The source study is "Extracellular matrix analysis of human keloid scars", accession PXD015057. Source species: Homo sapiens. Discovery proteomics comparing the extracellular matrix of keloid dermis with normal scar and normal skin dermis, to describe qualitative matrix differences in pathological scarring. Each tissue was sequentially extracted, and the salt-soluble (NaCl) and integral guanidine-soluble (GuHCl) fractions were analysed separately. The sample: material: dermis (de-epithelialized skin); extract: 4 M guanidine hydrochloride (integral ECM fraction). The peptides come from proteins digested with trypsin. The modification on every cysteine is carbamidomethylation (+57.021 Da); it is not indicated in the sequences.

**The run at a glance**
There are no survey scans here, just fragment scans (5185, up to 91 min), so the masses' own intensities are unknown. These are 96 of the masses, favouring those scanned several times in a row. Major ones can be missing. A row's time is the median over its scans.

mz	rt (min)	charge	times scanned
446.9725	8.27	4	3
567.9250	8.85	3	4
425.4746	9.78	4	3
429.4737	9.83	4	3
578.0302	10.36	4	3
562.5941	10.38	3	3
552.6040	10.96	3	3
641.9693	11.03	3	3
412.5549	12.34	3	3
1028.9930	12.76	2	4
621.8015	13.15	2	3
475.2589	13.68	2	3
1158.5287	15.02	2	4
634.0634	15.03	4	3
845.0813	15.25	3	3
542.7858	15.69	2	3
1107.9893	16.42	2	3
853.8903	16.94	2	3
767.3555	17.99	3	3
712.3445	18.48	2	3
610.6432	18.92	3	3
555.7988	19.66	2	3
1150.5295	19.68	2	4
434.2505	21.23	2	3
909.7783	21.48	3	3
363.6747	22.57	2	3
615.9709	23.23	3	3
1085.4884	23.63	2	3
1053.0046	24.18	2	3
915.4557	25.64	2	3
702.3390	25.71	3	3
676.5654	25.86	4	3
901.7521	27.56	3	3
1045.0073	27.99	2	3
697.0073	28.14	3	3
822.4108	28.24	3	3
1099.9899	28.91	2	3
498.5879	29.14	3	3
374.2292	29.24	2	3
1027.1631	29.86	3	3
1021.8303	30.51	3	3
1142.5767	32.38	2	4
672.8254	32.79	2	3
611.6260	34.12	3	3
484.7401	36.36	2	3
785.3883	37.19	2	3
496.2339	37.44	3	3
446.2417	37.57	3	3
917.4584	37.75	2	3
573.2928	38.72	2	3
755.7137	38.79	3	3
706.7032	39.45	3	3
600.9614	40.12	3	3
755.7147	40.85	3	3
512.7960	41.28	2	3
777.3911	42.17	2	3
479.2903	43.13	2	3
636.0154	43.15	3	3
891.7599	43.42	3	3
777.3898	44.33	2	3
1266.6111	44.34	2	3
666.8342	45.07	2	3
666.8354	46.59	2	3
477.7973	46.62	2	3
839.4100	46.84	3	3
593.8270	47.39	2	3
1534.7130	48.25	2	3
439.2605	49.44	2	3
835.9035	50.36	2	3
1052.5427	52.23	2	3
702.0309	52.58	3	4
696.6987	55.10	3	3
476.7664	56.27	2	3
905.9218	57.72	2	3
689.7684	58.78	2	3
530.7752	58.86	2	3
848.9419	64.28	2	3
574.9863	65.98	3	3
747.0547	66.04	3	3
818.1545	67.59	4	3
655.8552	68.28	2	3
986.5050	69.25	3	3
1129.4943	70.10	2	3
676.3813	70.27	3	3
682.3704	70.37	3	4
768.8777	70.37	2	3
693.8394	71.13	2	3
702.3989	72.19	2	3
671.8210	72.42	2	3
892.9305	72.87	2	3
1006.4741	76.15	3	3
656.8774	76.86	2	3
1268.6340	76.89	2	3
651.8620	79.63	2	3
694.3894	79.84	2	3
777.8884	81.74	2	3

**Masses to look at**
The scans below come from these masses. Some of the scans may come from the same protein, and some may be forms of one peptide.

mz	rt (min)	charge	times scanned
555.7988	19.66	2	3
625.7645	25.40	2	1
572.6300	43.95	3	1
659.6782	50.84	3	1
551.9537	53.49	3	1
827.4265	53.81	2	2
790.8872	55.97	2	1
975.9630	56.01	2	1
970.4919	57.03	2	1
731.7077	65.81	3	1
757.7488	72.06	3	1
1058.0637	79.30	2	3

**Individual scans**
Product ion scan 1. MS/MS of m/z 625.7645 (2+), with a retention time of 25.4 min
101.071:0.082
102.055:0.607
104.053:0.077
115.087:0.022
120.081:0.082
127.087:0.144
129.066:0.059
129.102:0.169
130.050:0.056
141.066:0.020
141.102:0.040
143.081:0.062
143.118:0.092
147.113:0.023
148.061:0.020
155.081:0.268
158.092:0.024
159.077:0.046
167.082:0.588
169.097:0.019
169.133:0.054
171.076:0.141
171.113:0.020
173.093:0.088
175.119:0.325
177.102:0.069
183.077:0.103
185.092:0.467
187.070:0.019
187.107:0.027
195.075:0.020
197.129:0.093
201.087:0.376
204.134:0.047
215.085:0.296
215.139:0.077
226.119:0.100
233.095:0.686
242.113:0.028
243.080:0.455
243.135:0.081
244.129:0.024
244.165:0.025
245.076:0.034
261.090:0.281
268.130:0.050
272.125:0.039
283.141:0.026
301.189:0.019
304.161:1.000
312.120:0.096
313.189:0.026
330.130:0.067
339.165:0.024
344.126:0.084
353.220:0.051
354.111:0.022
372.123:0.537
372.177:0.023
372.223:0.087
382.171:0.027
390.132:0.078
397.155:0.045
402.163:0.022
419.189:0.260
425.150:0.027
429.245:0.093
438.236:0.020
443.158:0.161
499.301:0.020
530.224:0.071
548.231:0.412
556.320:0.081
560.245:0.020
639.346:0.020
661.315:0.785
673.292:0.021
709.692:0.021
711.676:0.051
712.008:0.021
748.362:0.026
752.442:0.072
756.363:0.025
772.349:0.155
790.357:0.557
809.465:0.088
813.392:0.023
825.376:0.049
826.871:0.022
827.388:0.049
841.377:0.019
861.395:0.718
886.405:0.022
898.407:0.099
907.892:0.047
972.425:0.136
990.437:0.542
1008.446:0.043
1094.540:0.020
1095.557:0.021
Potential peptides:
#1 EMEAELEDER - 99%
Source protein: Myosin-9 (MYH9, P35579)
Annotated peaks:
* 304.161 = y2
* 661.315 = y5
* 861.395 = y7
* 233.095 = a2
* 102.055 = a1
* 790.357 = y6
* 990.437 = y8
* 372.123 = b3-18
* 243.080 = b2-18
* 548.231 = y4
* 201.087 = int EA
* 175.119 = y1
* 261.090 = b2
* 419.189 = y3
* 443.158 = b4-18
* 772.349 = y6-18
* 972.425 = y8-18
* 183.077 = int EA-18
* 312.120 = int EAE-18
* 173.093 = int EA-28
* 243.135 = int EL
* 390.132 = b3
* 215.139 = int EL-28
* 104.053 = immonium M
* 530.224 = y4-18
* 330.130 = int EAE
* 245.076 = int ED
* 158.092 = y1-17
* 372.177 = int ELE
* 402.163 = y3-17

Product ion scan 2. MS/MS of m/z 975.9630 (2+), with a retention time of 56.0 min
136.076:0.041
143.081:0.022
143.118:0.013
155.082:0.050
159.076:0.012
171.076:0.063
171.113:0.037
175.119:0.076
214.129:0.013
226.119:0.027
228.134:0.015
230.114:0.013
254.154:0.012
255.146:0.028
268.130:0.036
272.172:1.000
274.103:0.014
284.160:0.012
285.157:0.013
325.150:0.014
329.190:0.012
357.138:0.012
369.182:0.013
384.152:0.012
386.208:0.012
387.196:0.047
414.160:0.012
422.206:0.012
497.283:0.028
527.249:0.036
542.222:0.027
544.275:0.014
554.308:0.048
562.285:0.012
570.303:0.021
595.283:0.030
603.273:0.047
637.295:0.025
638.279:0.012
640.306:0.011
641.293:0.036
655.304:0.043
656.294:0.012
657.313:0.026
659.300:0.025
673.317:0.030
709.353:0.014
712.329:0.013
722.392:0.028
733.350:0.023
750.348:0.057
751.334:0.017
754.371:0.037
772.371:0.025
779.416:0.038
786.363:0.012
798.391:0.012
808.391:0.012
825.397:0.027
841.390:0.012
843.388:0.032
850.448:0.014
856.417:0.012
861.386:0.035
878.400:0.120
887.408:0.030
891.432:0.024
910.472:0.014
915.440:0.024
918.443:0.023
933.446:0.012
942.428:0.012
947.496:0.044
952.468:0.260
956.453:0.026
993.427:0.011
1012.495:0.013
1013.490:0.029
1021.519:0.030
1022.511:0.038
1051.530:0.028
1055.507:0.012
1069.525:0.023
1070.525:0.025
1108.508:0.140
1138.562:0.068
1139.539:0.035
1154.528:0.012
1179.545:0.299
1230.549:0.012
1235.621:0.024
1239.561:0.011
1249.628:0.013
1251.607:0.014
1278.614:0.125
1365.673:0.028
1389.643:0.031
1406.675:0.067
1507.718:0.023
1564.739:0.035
Potential peptides:
#1 IGTDGTQVAMVQFTDDPR - 99%
Source protein: Collagen alpha-1(XIV) chain (COL14A1, Q05707)
Annotated peaks:
* 272.172 = y2
* 1179.545 = y10
* 1108.508 = y9
* 1278.614 = y11
* 878.400 = y7
* 175.119 = y1
* 1406.675 = y12
* 750.348 = y6
* 387.196 = y3
* 603.273 = y5
* 655.304 = b7-18
* 754.371 = y13^2
* 171.113 = b2
* 527.249 = b6-18
* 1564.739 = b15
* 1389.643 = y12-17
* 673.317 = b7
* 255.146 = y2-17
* 956.453 = b10-18
* 1507.718 = y13
* 228.134 = int QV
* 274.103 = int GTD
* 143.118 = a2
* 230.114 = int TQ
* 656.294 = b7-17
* 159.076 = int GT

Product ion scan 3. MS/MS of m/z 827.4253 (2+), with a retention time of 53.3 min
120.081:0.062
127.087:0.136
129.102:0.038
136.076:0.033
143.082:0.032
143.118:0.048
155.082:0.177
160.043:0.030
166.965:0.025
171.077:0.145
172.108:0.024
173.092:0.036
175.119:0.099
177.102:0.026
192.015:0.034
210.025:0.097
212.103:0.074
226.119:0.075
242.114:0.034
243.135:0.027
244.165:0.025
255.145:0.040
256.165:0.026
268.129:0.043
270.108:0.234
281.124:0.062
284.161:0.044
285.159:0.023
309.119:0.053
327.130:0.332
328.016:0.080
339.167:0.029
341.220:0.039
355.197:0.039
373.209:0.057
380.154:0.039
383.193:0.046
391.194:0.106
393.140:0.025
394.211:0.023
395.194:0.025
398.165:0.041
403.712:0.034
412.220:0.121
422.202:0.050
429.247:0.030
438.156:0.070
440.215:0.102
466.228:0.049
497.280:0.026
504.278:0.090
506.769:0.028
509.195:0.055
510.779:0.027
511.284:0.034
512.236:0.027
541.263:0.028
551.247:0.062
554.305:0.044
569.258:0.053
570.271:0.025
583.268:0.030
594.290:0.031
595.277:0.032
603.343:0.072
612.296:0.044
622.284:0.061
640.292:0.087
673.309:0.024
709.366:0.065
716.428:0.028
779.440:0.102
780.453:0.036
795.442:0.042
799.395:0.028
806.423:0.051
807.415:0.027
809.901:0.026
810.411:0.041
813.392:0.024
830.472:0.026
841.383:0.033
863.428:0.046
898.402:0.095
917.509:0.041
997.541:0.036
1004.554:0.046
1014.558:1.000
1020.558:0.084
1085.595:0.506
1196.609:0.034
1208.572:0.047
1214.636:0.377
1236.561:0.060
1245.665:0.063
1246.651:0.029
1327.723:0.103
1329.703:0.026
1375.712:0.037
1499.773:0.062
Potential peptides:
#1 GPGDLEAPSNLVISER - 99%
Source protein: Collagen alpha-1(XII) chain (COL12A1, Q99715)
Annotated peaks:
* 1014.558 = y9
* 1085.595 = y10
* 1214.636 = y11
* 327.130 = b4
* 270.108 = int PGD
* 155.082 = b2
* 127.087 = a2
* 412.220 = a5
* 391.194 = y3
* 1327.723 = y12
* 440.215 = b5
* 175.119 = y1
* 504.278 = y4
* 640.292 = b7
* 212.103 = b3
* 603.343 = y5
* 551.247 = b6-18
* 1499.773 = y14
* 622.284 = b7-18
* 309.119 = b4-18
* 569.258 = b6
* 422.202 = b5-18
* 383.193 = int PGDL
* 612.296 = a7
* 917.509 = y8
* 511.284 = int PSNLV
* 583.268 = int PGDLEA
* 541.263 = a6
* 716.428 = y6
* 512.236 = int PGDLE
* 243.135 = int LE
* 830.472 = y7

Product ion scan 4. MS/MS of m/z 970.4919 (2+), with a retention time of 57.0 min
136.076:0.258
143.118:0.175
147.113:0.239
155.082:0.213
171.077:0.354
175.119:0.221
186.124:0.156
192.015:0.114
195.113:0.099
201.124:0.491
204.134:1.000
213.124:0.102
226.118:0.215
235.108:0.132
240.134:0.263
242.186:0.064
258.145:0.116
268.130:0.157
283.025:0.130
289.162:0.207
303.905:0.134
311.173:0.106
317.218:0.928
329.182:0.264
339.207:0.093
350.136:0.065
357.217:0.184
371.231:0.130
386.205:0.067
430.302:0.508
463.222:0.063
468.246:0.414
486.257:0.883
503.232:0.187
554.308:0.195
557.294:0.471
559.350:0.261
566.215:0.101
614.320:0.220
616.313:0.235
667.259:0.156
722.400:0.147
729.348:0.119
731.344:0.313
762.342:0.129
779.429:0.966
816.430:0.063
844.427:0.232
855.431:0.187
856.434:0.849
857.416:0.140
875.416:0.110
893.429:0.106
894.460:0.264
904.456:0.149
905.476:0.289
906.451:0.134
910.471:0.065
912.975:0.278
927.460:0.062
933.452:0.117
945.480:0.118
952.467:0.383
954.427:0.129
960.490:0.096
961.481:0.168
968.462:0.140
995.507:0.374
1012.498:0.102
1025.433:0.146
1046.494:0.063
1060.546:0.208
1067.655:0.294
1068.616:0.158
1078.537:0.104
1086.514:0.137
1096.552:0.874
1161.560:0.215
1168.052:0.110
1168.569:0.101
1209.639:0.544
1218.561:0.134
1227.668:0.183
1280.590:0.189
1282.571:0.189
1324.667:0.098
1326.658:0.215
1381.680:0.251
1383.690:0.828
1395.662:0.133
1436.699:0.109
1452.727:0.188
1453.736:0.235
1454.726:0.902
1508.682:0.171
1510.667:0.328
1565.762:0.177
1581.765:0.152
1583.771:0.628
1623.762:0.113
Potential peptides:
#1 DIKEAGN[Deamidated]ITTDGYEILGK isolated at M+2 - 90%
Source protein: Collagen alpha-1(XII) chain (COL12A1, Q99715)
Annotated peaks:
* 204.134 = y2
* 779.429 = y7
* 317.218 = y3
* 1454.726 = y14 2nd isotope
* 486.257 = b4
* 1096.552 = y10
* 1209.639 = y11
* 430.302 = y4
* 201.124 = a2
* 557.294 = b5
* 468.246 = b4-18
* 995.507 = y9
* 329.182 = int KEA
* 894.460 = y8
* 240.134 = int KE-18
* 559.350 = y5
* 136.076 = immonium Y
* 1381.680 = y13
* 147.113 = y1
* 1453.736 = y14 isotope
* 614.320 = b6
* 1452.727 = y14
* 855.431 = y16^2
* 357.217 = b3
* 1508.682 = b14
* 186.124 = y2-18
* 1581.765 = y15
* 722.400 = y6
* 371.231 = int IKE
* 729.348 = b7
* 258.145 = int KE
* 311.173 = int KEA-18
* 1078.537 = y10-18
* 1324.667 = y12
* 960.490 = prec-18^2
* 339.207 = b3-18
* 386.205 = int KEAG
* 350.136 = int GYE
* 242.186 = int IK
* 463.222 = int GYEI

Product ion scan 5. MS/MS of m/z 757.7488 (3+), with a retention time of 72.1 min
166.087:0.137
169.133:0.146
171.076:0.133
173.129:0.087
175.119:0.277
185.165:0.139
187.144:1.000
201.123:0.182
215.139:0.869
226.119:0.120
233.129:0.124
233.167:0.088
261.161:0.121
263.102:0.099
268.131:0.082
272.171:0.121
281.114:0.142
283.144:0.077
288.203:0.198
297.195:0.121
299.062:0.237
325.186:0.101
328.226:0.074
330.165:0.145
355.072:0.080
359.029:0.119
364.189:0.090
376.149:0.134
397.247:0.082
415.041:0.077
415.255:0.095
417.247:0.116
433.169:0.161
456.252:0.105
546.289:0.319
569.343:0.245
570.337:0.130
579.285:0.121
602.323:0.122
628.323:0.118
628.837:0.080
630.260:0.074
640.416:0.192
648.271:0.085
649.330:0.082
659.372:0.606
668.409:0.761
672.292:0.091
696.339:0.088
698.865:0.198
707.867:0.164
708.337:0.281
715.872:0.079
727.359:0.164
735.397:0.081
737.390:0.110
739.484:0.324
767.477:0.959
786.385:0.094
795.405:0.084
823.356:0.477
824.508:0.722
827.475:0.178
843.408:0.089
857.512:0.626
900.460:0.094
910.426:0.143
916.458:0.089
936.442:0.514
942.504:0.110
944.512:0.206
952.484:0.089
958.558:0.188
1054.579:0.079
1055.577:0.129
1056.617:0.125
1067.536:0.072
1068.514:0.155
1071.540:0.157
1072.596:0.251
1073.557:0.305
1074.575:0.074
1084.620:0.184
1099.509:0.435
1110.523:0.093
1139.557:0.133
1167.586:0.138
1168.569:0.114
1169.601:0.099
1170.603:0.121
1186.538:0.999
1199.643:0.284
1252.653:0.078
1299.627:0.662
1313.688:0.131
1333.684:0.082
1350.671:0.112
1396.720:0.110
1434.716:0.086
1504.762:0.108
Potential peptides:
#1 RLGELVVGPYDNTVVLEELR - 99%
Source protein: Collagen alpha-1(XII) chain (COL12A1, Q99715)
Annotated peaks:
* 767.477 = b7
* 668.409 = b6
* 824.508 = b8
* 857.512 = y7
* 659.372 = y5
* 739.484 = a7
* 546.289 = y4
* 1199.643 = b11
* 175.119 = y1
* 1072.596 = y9
* 569.343 = b5
* 698.865 = b13-18^2
* 288.203 = y2
* 640.416 = a6
* 958.558 = y8
* 1084.620 = b10
* 707.867 = b13^2
* 433.169 = int GPYD
* 376.149 = int PYD
* 1313.688 = b12
* 1055.577 = y9-17
* 1056.617 = a10
* 1170.603 = y10-17
* 417.247 = y3
* 1350.671 = y11
* 1396.720 = b13-18
* 1504.762 = y13
* 456.252 = b4
* 1169.601 = y10-18
* 1054.579 = y9-18
* 715.872 = y12-17^2

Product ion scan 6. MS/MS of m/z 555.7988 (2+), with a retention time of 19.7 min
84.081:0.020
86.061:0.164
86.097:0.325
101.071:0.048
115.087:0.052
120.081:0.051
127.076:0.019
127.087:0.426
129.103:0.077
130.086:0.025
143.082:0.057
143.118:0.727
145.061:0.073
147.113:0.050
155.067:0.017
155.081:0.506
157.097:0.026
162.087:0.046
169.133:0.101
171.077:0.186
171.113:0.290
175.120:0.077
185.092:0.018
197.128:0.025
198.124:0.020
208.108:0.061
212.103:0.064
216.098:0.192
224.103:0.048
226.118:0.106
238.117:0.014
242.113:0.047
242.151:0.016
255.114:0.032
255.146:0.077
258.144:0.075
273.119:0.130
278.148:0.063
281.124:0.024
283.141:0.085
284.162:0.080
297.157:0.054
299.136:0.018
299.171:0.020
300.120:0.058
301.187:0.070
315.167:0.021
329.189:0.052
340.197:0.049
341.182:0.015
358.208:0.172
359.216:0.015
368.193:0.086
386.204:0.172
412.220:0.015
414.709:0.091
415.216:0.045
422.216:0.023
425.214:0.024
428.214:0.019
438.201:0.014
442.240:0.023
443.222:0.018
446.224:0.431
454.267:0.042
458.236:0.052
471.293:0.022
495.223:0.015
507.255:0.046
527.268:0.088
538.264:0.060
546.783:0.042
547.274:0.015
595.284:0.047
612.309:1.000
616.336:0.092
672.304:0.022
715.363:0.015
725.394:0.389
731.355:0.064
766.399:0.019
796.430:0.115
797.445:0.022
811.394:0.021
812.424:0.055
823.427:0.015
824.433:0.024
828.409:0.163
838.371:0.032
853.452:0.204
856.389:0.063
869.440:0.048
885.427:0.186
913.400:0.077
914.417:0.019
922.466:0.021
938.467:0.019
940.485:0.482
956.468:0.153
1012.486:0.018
Potential peptides:
#1 GISGAIGP[Oxidation]P[Oxidation]GPR - 75%
#2 another sequence or form - 25%
Source protein: Collagen alpha-1(XII) chain (COL12A1, Q99715), if the peptide is right
Annotated peaks:
* 612.309 = y6
* 143.118 = a2
* 155.081 = int GP
* 940.485 = y10
* 127.087 = int GP-28
* 725.394 = y7
* 86.097 = immonium L/I
* 171.113 = b2
* 853.452 = y9
* 216.098 = int SGA
* 171.077 = int GP[Oxidation]
* 386.204 = b5
* 358.208 = a5
* 796.430 = y8
* 368.193 = b5-18
* 284.162 = int IGP[Oxidation]
* 175.120 = y1
* 255.146 = y2-17
* 258.144 = b3
* 145.061 = int SG
* 538.264 = y5-17
* 143.082 = int GP[Oxidation]-28
* 297.157 = b4-18
* 329.189 = y3
* 595.284 = y6-17
* 425.214 = y4-17
* 442.240 = y4
* 315.167 = b4
* 922.466 = y10-18
* 299.171 = int GAIG
* 242.151 = int GAI

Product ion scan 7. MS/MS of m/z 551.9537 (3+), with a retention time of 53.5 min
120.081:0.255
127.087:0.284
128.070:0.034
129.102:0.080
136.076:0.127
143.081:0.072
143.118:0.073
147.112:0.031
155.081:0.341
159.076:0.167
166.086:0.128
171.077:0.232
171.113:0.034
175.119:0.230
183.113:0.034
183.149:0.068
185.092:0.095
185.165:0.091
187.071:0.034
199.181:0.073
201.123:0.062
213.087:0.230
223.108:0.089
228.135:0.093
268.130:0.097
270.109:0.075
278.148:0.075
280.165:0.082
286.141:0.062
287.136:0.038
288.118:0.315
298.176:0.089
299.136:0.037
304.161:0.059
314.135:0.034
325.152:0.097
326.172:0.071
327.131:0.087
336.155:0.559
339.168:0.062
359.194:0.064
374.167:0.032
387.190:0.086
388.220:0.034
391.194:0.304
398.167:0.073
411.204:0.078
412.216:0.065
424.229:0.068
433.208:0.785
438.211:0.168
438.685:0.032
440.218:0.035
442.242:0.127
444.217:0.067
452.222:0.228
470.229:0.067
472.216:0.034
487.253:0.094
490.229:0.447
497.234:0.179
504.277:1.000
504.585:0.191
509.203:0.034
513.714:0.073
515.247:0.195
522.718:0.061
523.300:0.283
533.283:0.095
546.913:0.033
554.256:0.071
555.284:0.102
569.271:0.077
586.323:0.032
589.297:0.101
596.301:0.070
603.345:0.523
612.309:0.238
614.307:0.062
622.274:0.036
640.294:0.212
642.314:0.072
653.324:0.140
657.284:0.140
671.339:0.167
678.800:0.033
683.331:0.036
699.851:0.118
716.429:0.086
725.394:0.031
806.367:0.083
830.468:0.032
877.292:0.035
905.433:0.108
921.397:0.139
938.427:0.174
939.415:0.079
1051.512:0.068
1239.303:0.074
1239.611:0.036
The same neutral mass as scan 3, in a different charge state and at about the same time. Shared peaks include scan 3's b5, b7, y1, y3, y4, y5, y6 and y7.
Potential peptides:
#1 GPGDLEAPSNLVISER - 99%
Source protein: Collagen alpha-1(XII) chain (COL12A1, Q99715)
Annotated peaks:
* 504.277 = y4
* 603.345 = y5
* 155.081 = b2
* 391.194 = y3
* 127.087 = a2
* 175.119 = y1
* 640.294 = b7
* 938.427 = b10
* 921.397 = b10-17
* 487.253 = y4-17
* 327.131 = b4
* 716.429 = y6
* 806.367 = b9-18
* 270.109 = int PGD
* 1051.512 = b11
* 412.216 = a5
* 286.141 = int GDL
* 304.161 = y2
* 287.136 = y2-17
* 299.136 = a4
* 440.218 = b5
* 374.167 = y3-17
* 586.323 = y5-17
* 830.468 = y7

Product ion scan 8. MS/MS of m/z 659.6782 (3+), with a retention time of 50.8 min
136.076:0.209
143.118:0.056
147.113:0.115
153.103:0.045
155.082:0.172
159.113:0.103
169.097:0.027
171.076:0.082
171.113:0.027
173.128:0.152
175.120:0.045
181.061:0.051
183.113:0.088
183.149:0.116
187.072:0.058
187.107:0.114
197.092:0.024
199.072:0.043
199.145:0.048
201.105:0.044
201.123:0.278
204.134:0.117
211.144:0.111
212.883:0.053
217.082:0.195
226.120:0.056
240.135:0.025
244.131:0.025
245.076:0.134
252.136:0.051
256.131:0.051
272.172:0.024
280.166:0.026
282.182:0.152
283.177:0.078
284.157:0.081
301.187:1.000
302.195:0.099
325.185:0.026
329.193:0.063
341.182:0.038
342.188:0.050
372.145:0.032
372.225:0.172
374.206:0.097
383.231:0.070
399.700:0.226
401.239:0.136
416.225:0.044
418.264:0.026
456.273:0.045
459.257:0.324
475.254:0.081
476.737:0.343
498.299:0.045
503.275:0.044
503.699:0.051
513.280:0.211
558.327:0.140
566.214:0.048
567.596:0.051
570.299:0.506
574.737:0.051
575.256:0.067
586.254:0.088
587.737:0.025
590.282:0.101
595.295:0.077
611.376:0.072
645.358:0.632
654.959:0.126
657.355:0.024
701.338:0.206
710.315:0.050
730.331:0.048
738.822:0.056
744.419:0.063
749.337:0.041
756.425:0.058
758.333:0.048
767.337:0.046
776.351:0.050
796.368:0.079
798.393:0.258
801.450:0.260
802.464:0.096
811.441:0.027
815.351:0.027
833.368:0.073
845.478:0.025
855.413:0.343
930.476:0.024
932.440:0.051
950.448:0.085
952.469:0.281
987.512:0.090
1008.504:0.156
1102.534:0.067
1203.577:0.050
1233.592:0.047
Potential peptides:
#1 VTVTPIYTDGEGVSVSAPGK - 99%
Source protein: Collagen alpha-1(XIV) chain (COL14A1, Q05707)
Annotated peaks:
* 301.187 = y3
* 645.358 = y7
* 459.257 = y5
* 201.123 = b2
* 801.450 = y9
* 136.076 = immonium Y
* 217.082 = int TD
* 372.225 = y4
* 155.082 = int PG
* 282.182 = b3-18
* 173.128 = a2
* 558.327 = y6
* 401.239 = b4
* 204.134 = y2
* 183.149 = int PI-28
* 147.113 = y1
* 187.107 = y2-17
* 211.144 = int PI
* 590.282 = int PIYTD
* 374.206 = int PIY
* 987.512 = y11
* 183.113 = b2-18
* 475.254 = int TPIY
* 284.157 = y3-17
* 283.177 = y3-18
* 611.376 = b6
* 383.231 = b4-18
* 1102.534 = y12
* 744.419 = y8
* 756.425 = b7-18
* 187.072 = int GE
* 226.120 = int APG
* 256.131 = int SAP
* 1203.577 = y13
* 1233.592 = b12
* 498.299 = b5
* 199.072 = int TD-18
* 169.097 = int AP
* 244.131 = int GVS
* 930.476 = y10

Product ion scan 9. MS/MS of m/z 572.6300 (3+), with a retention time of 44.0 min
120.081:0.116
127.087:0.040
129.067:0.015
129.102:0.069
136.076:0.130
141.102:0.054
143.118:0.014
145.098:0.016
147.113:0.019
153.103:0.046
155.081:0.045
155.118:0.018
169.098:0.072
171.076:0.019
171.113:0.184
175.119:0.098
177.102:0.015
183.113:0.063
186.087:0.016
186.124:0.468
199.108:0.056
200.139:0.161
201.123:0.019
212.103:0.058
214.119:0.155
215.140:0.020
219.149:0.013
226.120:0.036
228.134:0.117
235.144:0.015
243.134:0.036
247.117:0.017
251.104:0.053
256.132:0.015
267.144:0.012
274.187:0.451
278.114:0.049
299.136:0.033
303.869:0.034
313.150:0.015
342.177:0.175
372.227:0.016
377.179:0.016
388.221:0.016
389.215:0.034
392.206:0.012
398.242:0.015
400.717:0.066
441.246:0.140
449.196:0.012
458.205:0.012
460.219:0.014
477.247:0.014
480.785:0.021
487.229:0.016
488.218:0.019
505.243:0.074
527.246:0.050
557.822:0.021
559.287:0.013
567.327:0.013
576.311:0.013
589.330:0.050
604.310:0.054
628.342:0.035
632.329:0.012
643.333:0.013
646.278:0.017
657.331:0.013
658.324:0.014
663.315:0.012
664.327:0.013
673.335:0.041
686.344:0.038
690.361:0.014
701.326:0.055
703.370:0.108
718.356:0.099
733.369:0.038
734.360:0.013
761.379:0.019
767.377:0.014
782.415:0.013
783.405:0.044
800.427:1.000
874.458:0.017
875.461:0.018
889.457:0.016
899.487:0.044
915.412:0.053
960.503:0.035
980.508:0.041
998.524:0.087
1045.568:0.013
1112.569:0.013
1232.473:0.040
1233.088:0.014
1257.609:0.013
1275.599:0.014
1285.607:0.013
Potential peptides:
#1 NVQVYNPTPNSLDVR - 99%
Source protein: Collagen alpha-1(XII) chain (COL12A1, Q99715)
Annotated peaks:
* 800.427 = y7
* 186.124 = a2
* 274.187 = y2
* 171.113 = int PT-28
* 342.177 = b3
* 200.139 = int VQ-28
* 214.119 = b2
* 441.246 = b4
* 136.076 = immonium Y
* 228.134 = int VQ
* 703.370 = y6
* 718.356 = b6
* 175.119 = y1
* 998.524 = y9
* 505.243 = int QVYN
* 400.717 = y7^2
* 183.113 = int SL-18
* 212.103 = int NP
* 199.108 = int PT
* 701.326 = b6-17
* 604.310 = b5
* 589.330 = y5
* 527.246 = int PNSLD
* 278.114 = int YN
* 783.405 = y7-17
* 980.508 = y9-18
* 686.344 = y6-17
* 389.215 = y3
* 299.136 = int PNS
* 201.123 = int SL
* 377.179 = int VYN
* 313.150 = int NPT
* 690.361 = a6
* 782.415 = y7-18
* 1112.569 = y10
* 576.311 = a5
* 392.206 = y7-17^2

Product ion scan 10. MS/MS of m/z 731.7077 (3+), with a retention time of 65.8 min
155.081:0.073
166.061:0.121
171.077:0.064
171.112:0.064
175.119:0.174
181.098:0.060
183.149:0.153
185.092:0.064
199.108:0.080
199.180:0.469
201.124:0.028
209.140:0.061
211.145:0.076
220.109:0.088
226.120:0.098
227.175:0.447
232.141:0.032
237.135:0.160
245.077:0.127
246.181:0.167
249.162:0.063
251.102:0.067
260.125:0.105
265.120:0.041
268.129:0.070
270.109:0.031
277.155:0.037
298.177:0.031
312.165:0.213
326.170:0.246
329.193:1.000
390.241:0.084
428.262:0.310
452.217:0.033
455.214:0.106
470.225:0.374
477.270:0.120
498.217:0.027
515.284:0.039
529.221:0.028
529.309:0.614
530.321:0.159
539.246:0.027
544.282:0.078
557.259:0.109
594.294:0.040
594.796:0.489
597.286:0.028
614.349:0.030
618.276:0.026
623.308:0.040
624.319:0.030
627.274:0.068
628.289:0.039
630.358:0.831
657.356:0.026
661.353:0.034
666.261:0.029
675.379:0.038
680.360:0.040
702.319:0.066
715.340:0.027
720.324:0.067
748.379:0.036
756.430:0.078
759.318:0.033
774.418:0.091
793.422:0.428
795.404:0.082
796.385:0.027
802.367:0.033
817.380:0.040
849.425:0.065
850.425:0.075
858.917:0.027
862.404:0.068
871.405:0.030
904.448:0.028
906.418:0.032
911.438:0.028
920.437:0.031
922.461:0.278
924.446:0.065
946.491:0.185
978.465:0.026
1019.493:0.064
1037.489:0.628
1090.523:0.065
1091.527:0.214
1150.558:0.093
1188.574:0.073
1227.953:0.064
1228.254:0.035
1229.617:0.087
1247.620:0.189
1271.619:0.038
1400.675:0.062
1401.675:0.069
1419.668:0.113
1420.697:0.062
Potential peptides:
#1 IIYSPTVGDPIDEYTTVPGR - 99%
Source protein: Collagen alpha-1(XII) chain (COL12A1, Q99715)
Annotated peaks:
* 329.193 = y3
* 630.358 = y6
* 1037.489 = y9
* 529.309 = y5
* 199.180 = a2
* 227.175 = b2
* 793.422 = y7
* 470.225 = int PTVGD
* 428.262 = y4
* 922.461 = y8
* 326.170 = int DPI
* 312.165 = y3-17
* 1247.620 = y11
* 946.491 = b9
* 175.119 = y1
* 183.149 = int PI-28
* 245.077 = int DE
* 477.270 = b4
* 1419.668 = y13
* 455.214 = int PIDE
* 1150.558 = y10
* 1229.617 = y11-18
* 390.241 = b3
* 199.108 = int PT
* 756.430 = b7-18
* 211.145 = int PI
* 850.425 = y16-17^2
* 155.081 = int PG
* 1401.675 = y13-18
* 251.102 = int YS
* 1019.493 = y9-18
* 185.092 = int SP
* 171.112 = int PT-28
* 249.162 = int IY-28
* 1400.675 = b13
* 181.098 = int PT-18
* 265.120 = int YT
* 675.379 = b6
* 277.155 = int IY
* 232.141 = y2
* 298.177 = int PTV
* 270.109 = int GDP
* 624.319 = y11^2
* 904.448 = y8-18
* 201.124 = int TV
* 858.917 = y16^2
* 618.276 = int PIDEY
* 657.356 = b6-18

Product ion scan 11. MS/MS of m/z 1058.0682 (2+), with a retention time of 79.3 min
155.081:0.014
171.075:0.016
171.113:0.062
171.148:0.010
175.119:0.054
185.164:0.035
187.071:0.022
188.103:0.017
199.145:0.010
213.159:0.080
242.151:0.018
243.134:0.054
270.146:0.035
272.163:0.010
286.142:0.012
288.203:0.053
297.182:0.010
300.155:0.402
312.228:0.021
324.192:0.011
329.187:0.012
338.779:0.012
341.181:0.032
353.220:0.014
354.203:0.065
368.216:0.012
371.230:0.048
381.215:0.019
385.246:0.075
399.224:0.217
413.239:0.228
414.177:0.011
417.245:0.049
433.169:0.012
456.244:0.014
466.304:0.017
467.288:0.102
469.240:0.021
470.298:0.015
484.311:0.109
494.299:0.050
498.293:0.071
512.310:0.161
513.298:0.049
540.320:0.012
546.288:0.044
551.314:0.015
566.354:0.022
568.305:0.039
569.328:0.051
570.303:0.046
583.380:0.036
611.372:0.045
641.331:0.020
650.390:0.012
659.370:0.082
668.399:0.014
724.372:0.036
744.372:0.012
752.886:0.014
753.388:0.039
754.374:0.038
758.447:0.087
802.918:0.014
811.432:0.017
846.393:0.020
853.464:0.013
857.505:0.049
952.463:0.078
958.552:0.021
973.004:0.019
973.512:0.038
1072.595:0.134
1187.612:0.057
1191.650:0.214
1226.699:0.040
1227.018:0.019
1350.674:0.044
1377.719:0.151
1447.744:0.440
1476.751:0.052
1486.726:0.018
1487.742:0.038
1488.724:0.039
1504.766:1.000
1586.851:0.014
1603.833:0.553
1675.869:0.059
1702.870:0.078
Relative to scan 5, this peptide measures about 156.10 Da lighter. Shared peaks include scan 5's y3, y4, y5, y7, y8, y9, y11 and y13. Shifted by that mass: scan 5's b4 to 300.155 (b3 here), b5 to 413.239 (b4 here), b6 to 512.310 (b5 here), b7 to 611.372 (b6 here), b8 to 668.399 (b7 here).
Potential peptides:
#1 LGELVVGPYDNTVVLEELR - 99%
Source protein: Collagen alpha-1(XII) chain (COL12A1, Q99715)
Annotated peaks:
* 1504.766 = y13
* 1603.833 = y14
* 1447.744 = y12
* 300.155 = b3
* 413.239 = b4
* 399.224 = int GELV
* 512.310 = b5
* 1072.595 = y9
* 484.311 = a5
* 758.447 = y6
* 659.370 = y5
* 213.159 = int LV
* 385.246 = a4
* 171.113 = b2
* 1187.612 = y10
* 243.134 = int EL
* 175.119 = y1
* 288.203 = y2
* 494.299 = b5-18
* 857.505 = y7
* 417.245 = y3
* 611.372 = b6
* 546.288 = y4
* 1350.674 = y11
* 1487.742 = y13-17
* 973.512 = y17^2 isotope
* 583.380 = a6
* 724.372 = y12^2
* 185.164 = int LV-28
* 187.071 = int GE
* 958.552 = y8
* 312.228 = int LVV
* 973.004 = y17^2
* 752.886 = y13^2
* 668.399 = b7
* 155.081 = int GP
* 353.220 = int VVGP
* 433.169 = int GPYD
* 650.390 = b7-18
* 744.372 = y13-17^2
* 199.145 = int VV
* 171.148 = int VV-28
* 272.163 = a3

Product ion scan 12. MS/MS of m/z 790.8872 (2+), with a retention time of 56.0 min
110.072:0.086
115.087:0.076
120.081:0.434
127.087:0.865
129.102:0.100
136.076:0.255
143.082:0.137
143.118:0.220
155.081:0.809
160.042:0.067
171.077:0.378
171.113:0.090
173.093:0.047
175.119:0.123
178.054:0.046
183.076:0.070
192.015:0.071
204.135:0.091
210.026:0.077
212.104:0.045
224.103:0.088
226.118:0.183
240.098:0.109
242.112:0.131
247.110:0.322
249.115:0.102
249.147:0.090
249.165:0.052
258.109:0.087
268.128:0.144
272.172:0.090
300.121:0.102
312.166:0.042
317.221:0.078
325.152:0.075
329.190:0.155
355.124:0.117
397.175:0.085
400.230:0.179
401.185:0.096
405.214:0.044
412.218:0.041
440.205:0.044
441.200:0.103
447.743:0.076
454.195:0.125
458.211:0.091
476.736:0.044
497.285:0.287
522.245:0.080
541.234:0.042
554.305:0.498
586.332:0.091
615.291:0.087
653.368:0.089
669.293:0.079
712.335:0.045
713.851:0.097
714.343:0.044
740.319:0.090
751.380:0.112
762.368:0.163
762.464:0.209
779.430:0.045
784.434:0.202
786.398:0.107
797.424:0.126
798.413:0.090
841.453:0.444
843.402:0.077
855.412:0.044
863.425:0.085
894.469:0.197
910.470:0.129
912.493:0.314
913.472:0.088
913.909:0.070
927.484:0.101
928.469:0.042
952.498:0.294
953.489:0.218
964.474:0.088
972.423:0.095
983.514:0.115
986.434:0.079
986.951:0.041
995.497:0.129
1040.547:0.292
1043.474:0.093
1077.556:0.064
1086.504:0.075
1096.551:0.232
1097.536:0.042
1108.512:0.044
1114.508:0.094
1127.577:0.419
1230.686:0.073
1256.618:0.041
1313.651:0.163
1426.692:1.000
Potential peptides:
#1 EAGNITTDGYEILGK - 90%
Source protein: Collagen alpha-1(XII) chain (COL12A1, Q99715)
Annotated peaks:
* 136.076 = immonium Y
* 1096.551 = y10
* 894.469 = y8
* 995.497 = y9
* 355.124 = b4-17
* 240.098 = b3-18
* 129.102 = y1-18
* 204.135 = y2
* 258.109 = b3
* 317.221 = y3
* 183.076 = b2-18
* 173.093 = a2
* 779.430 = y7

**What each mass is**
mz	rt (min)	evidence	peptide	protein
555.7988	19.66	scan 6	GISGAIGP[Oxidation]P[Oxidation]GPR (uncertain)	COL12A1, if the peptide is right
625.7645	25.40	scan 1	EMEAELEDER	MYH9
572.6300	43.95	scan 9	NVQVYNPTPNSLDVR	COL12A1
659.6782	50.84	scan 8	VTVTPIYTDGEGVSVSAPGK	COL14A1
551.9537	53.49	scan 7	GPGDLEAPSNLVISER	COL12A1
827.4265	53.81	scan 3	GPGDLEAPSNLVISER	COL12A1
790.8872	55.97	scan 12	EAGNITTDGYEILGK	COL12A1
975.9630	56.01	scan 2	IGTDGTQVAMVQFTDDPR	COL14A1
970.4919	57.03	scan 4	DIKEAGN[Deamidated]ITTDGYEILGK isolated at M+2	COL12A1
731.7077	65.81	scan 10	IIYSPTVGDPIDEYTTVPGR	COL12A1
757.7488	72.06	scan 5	RLGELVVGPYDNTVVLEELR	COL12A1
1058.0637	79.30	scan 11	LGELVVGPYDNTVVLEELR	COL12A1

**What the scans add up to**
- Scans 2 and 8: 2 peptides of Collagen alpha-1(XIV) chain (COL14A1, Q05707). These scans cover residues 806-825 and 1065-1082 of its 1796 residues.
- Scans 3, 4, 5, 7, 9, 10, 11 and 12: 7 peptides of Collagen alpha-1(XII) chain (COL12A1, Q99715). These scans cover residues 1129-1148, 1381-1396, 1939-1953, 2057-2076 and 2673-2690 of its 3063 residues. Scan 6 may belong here too.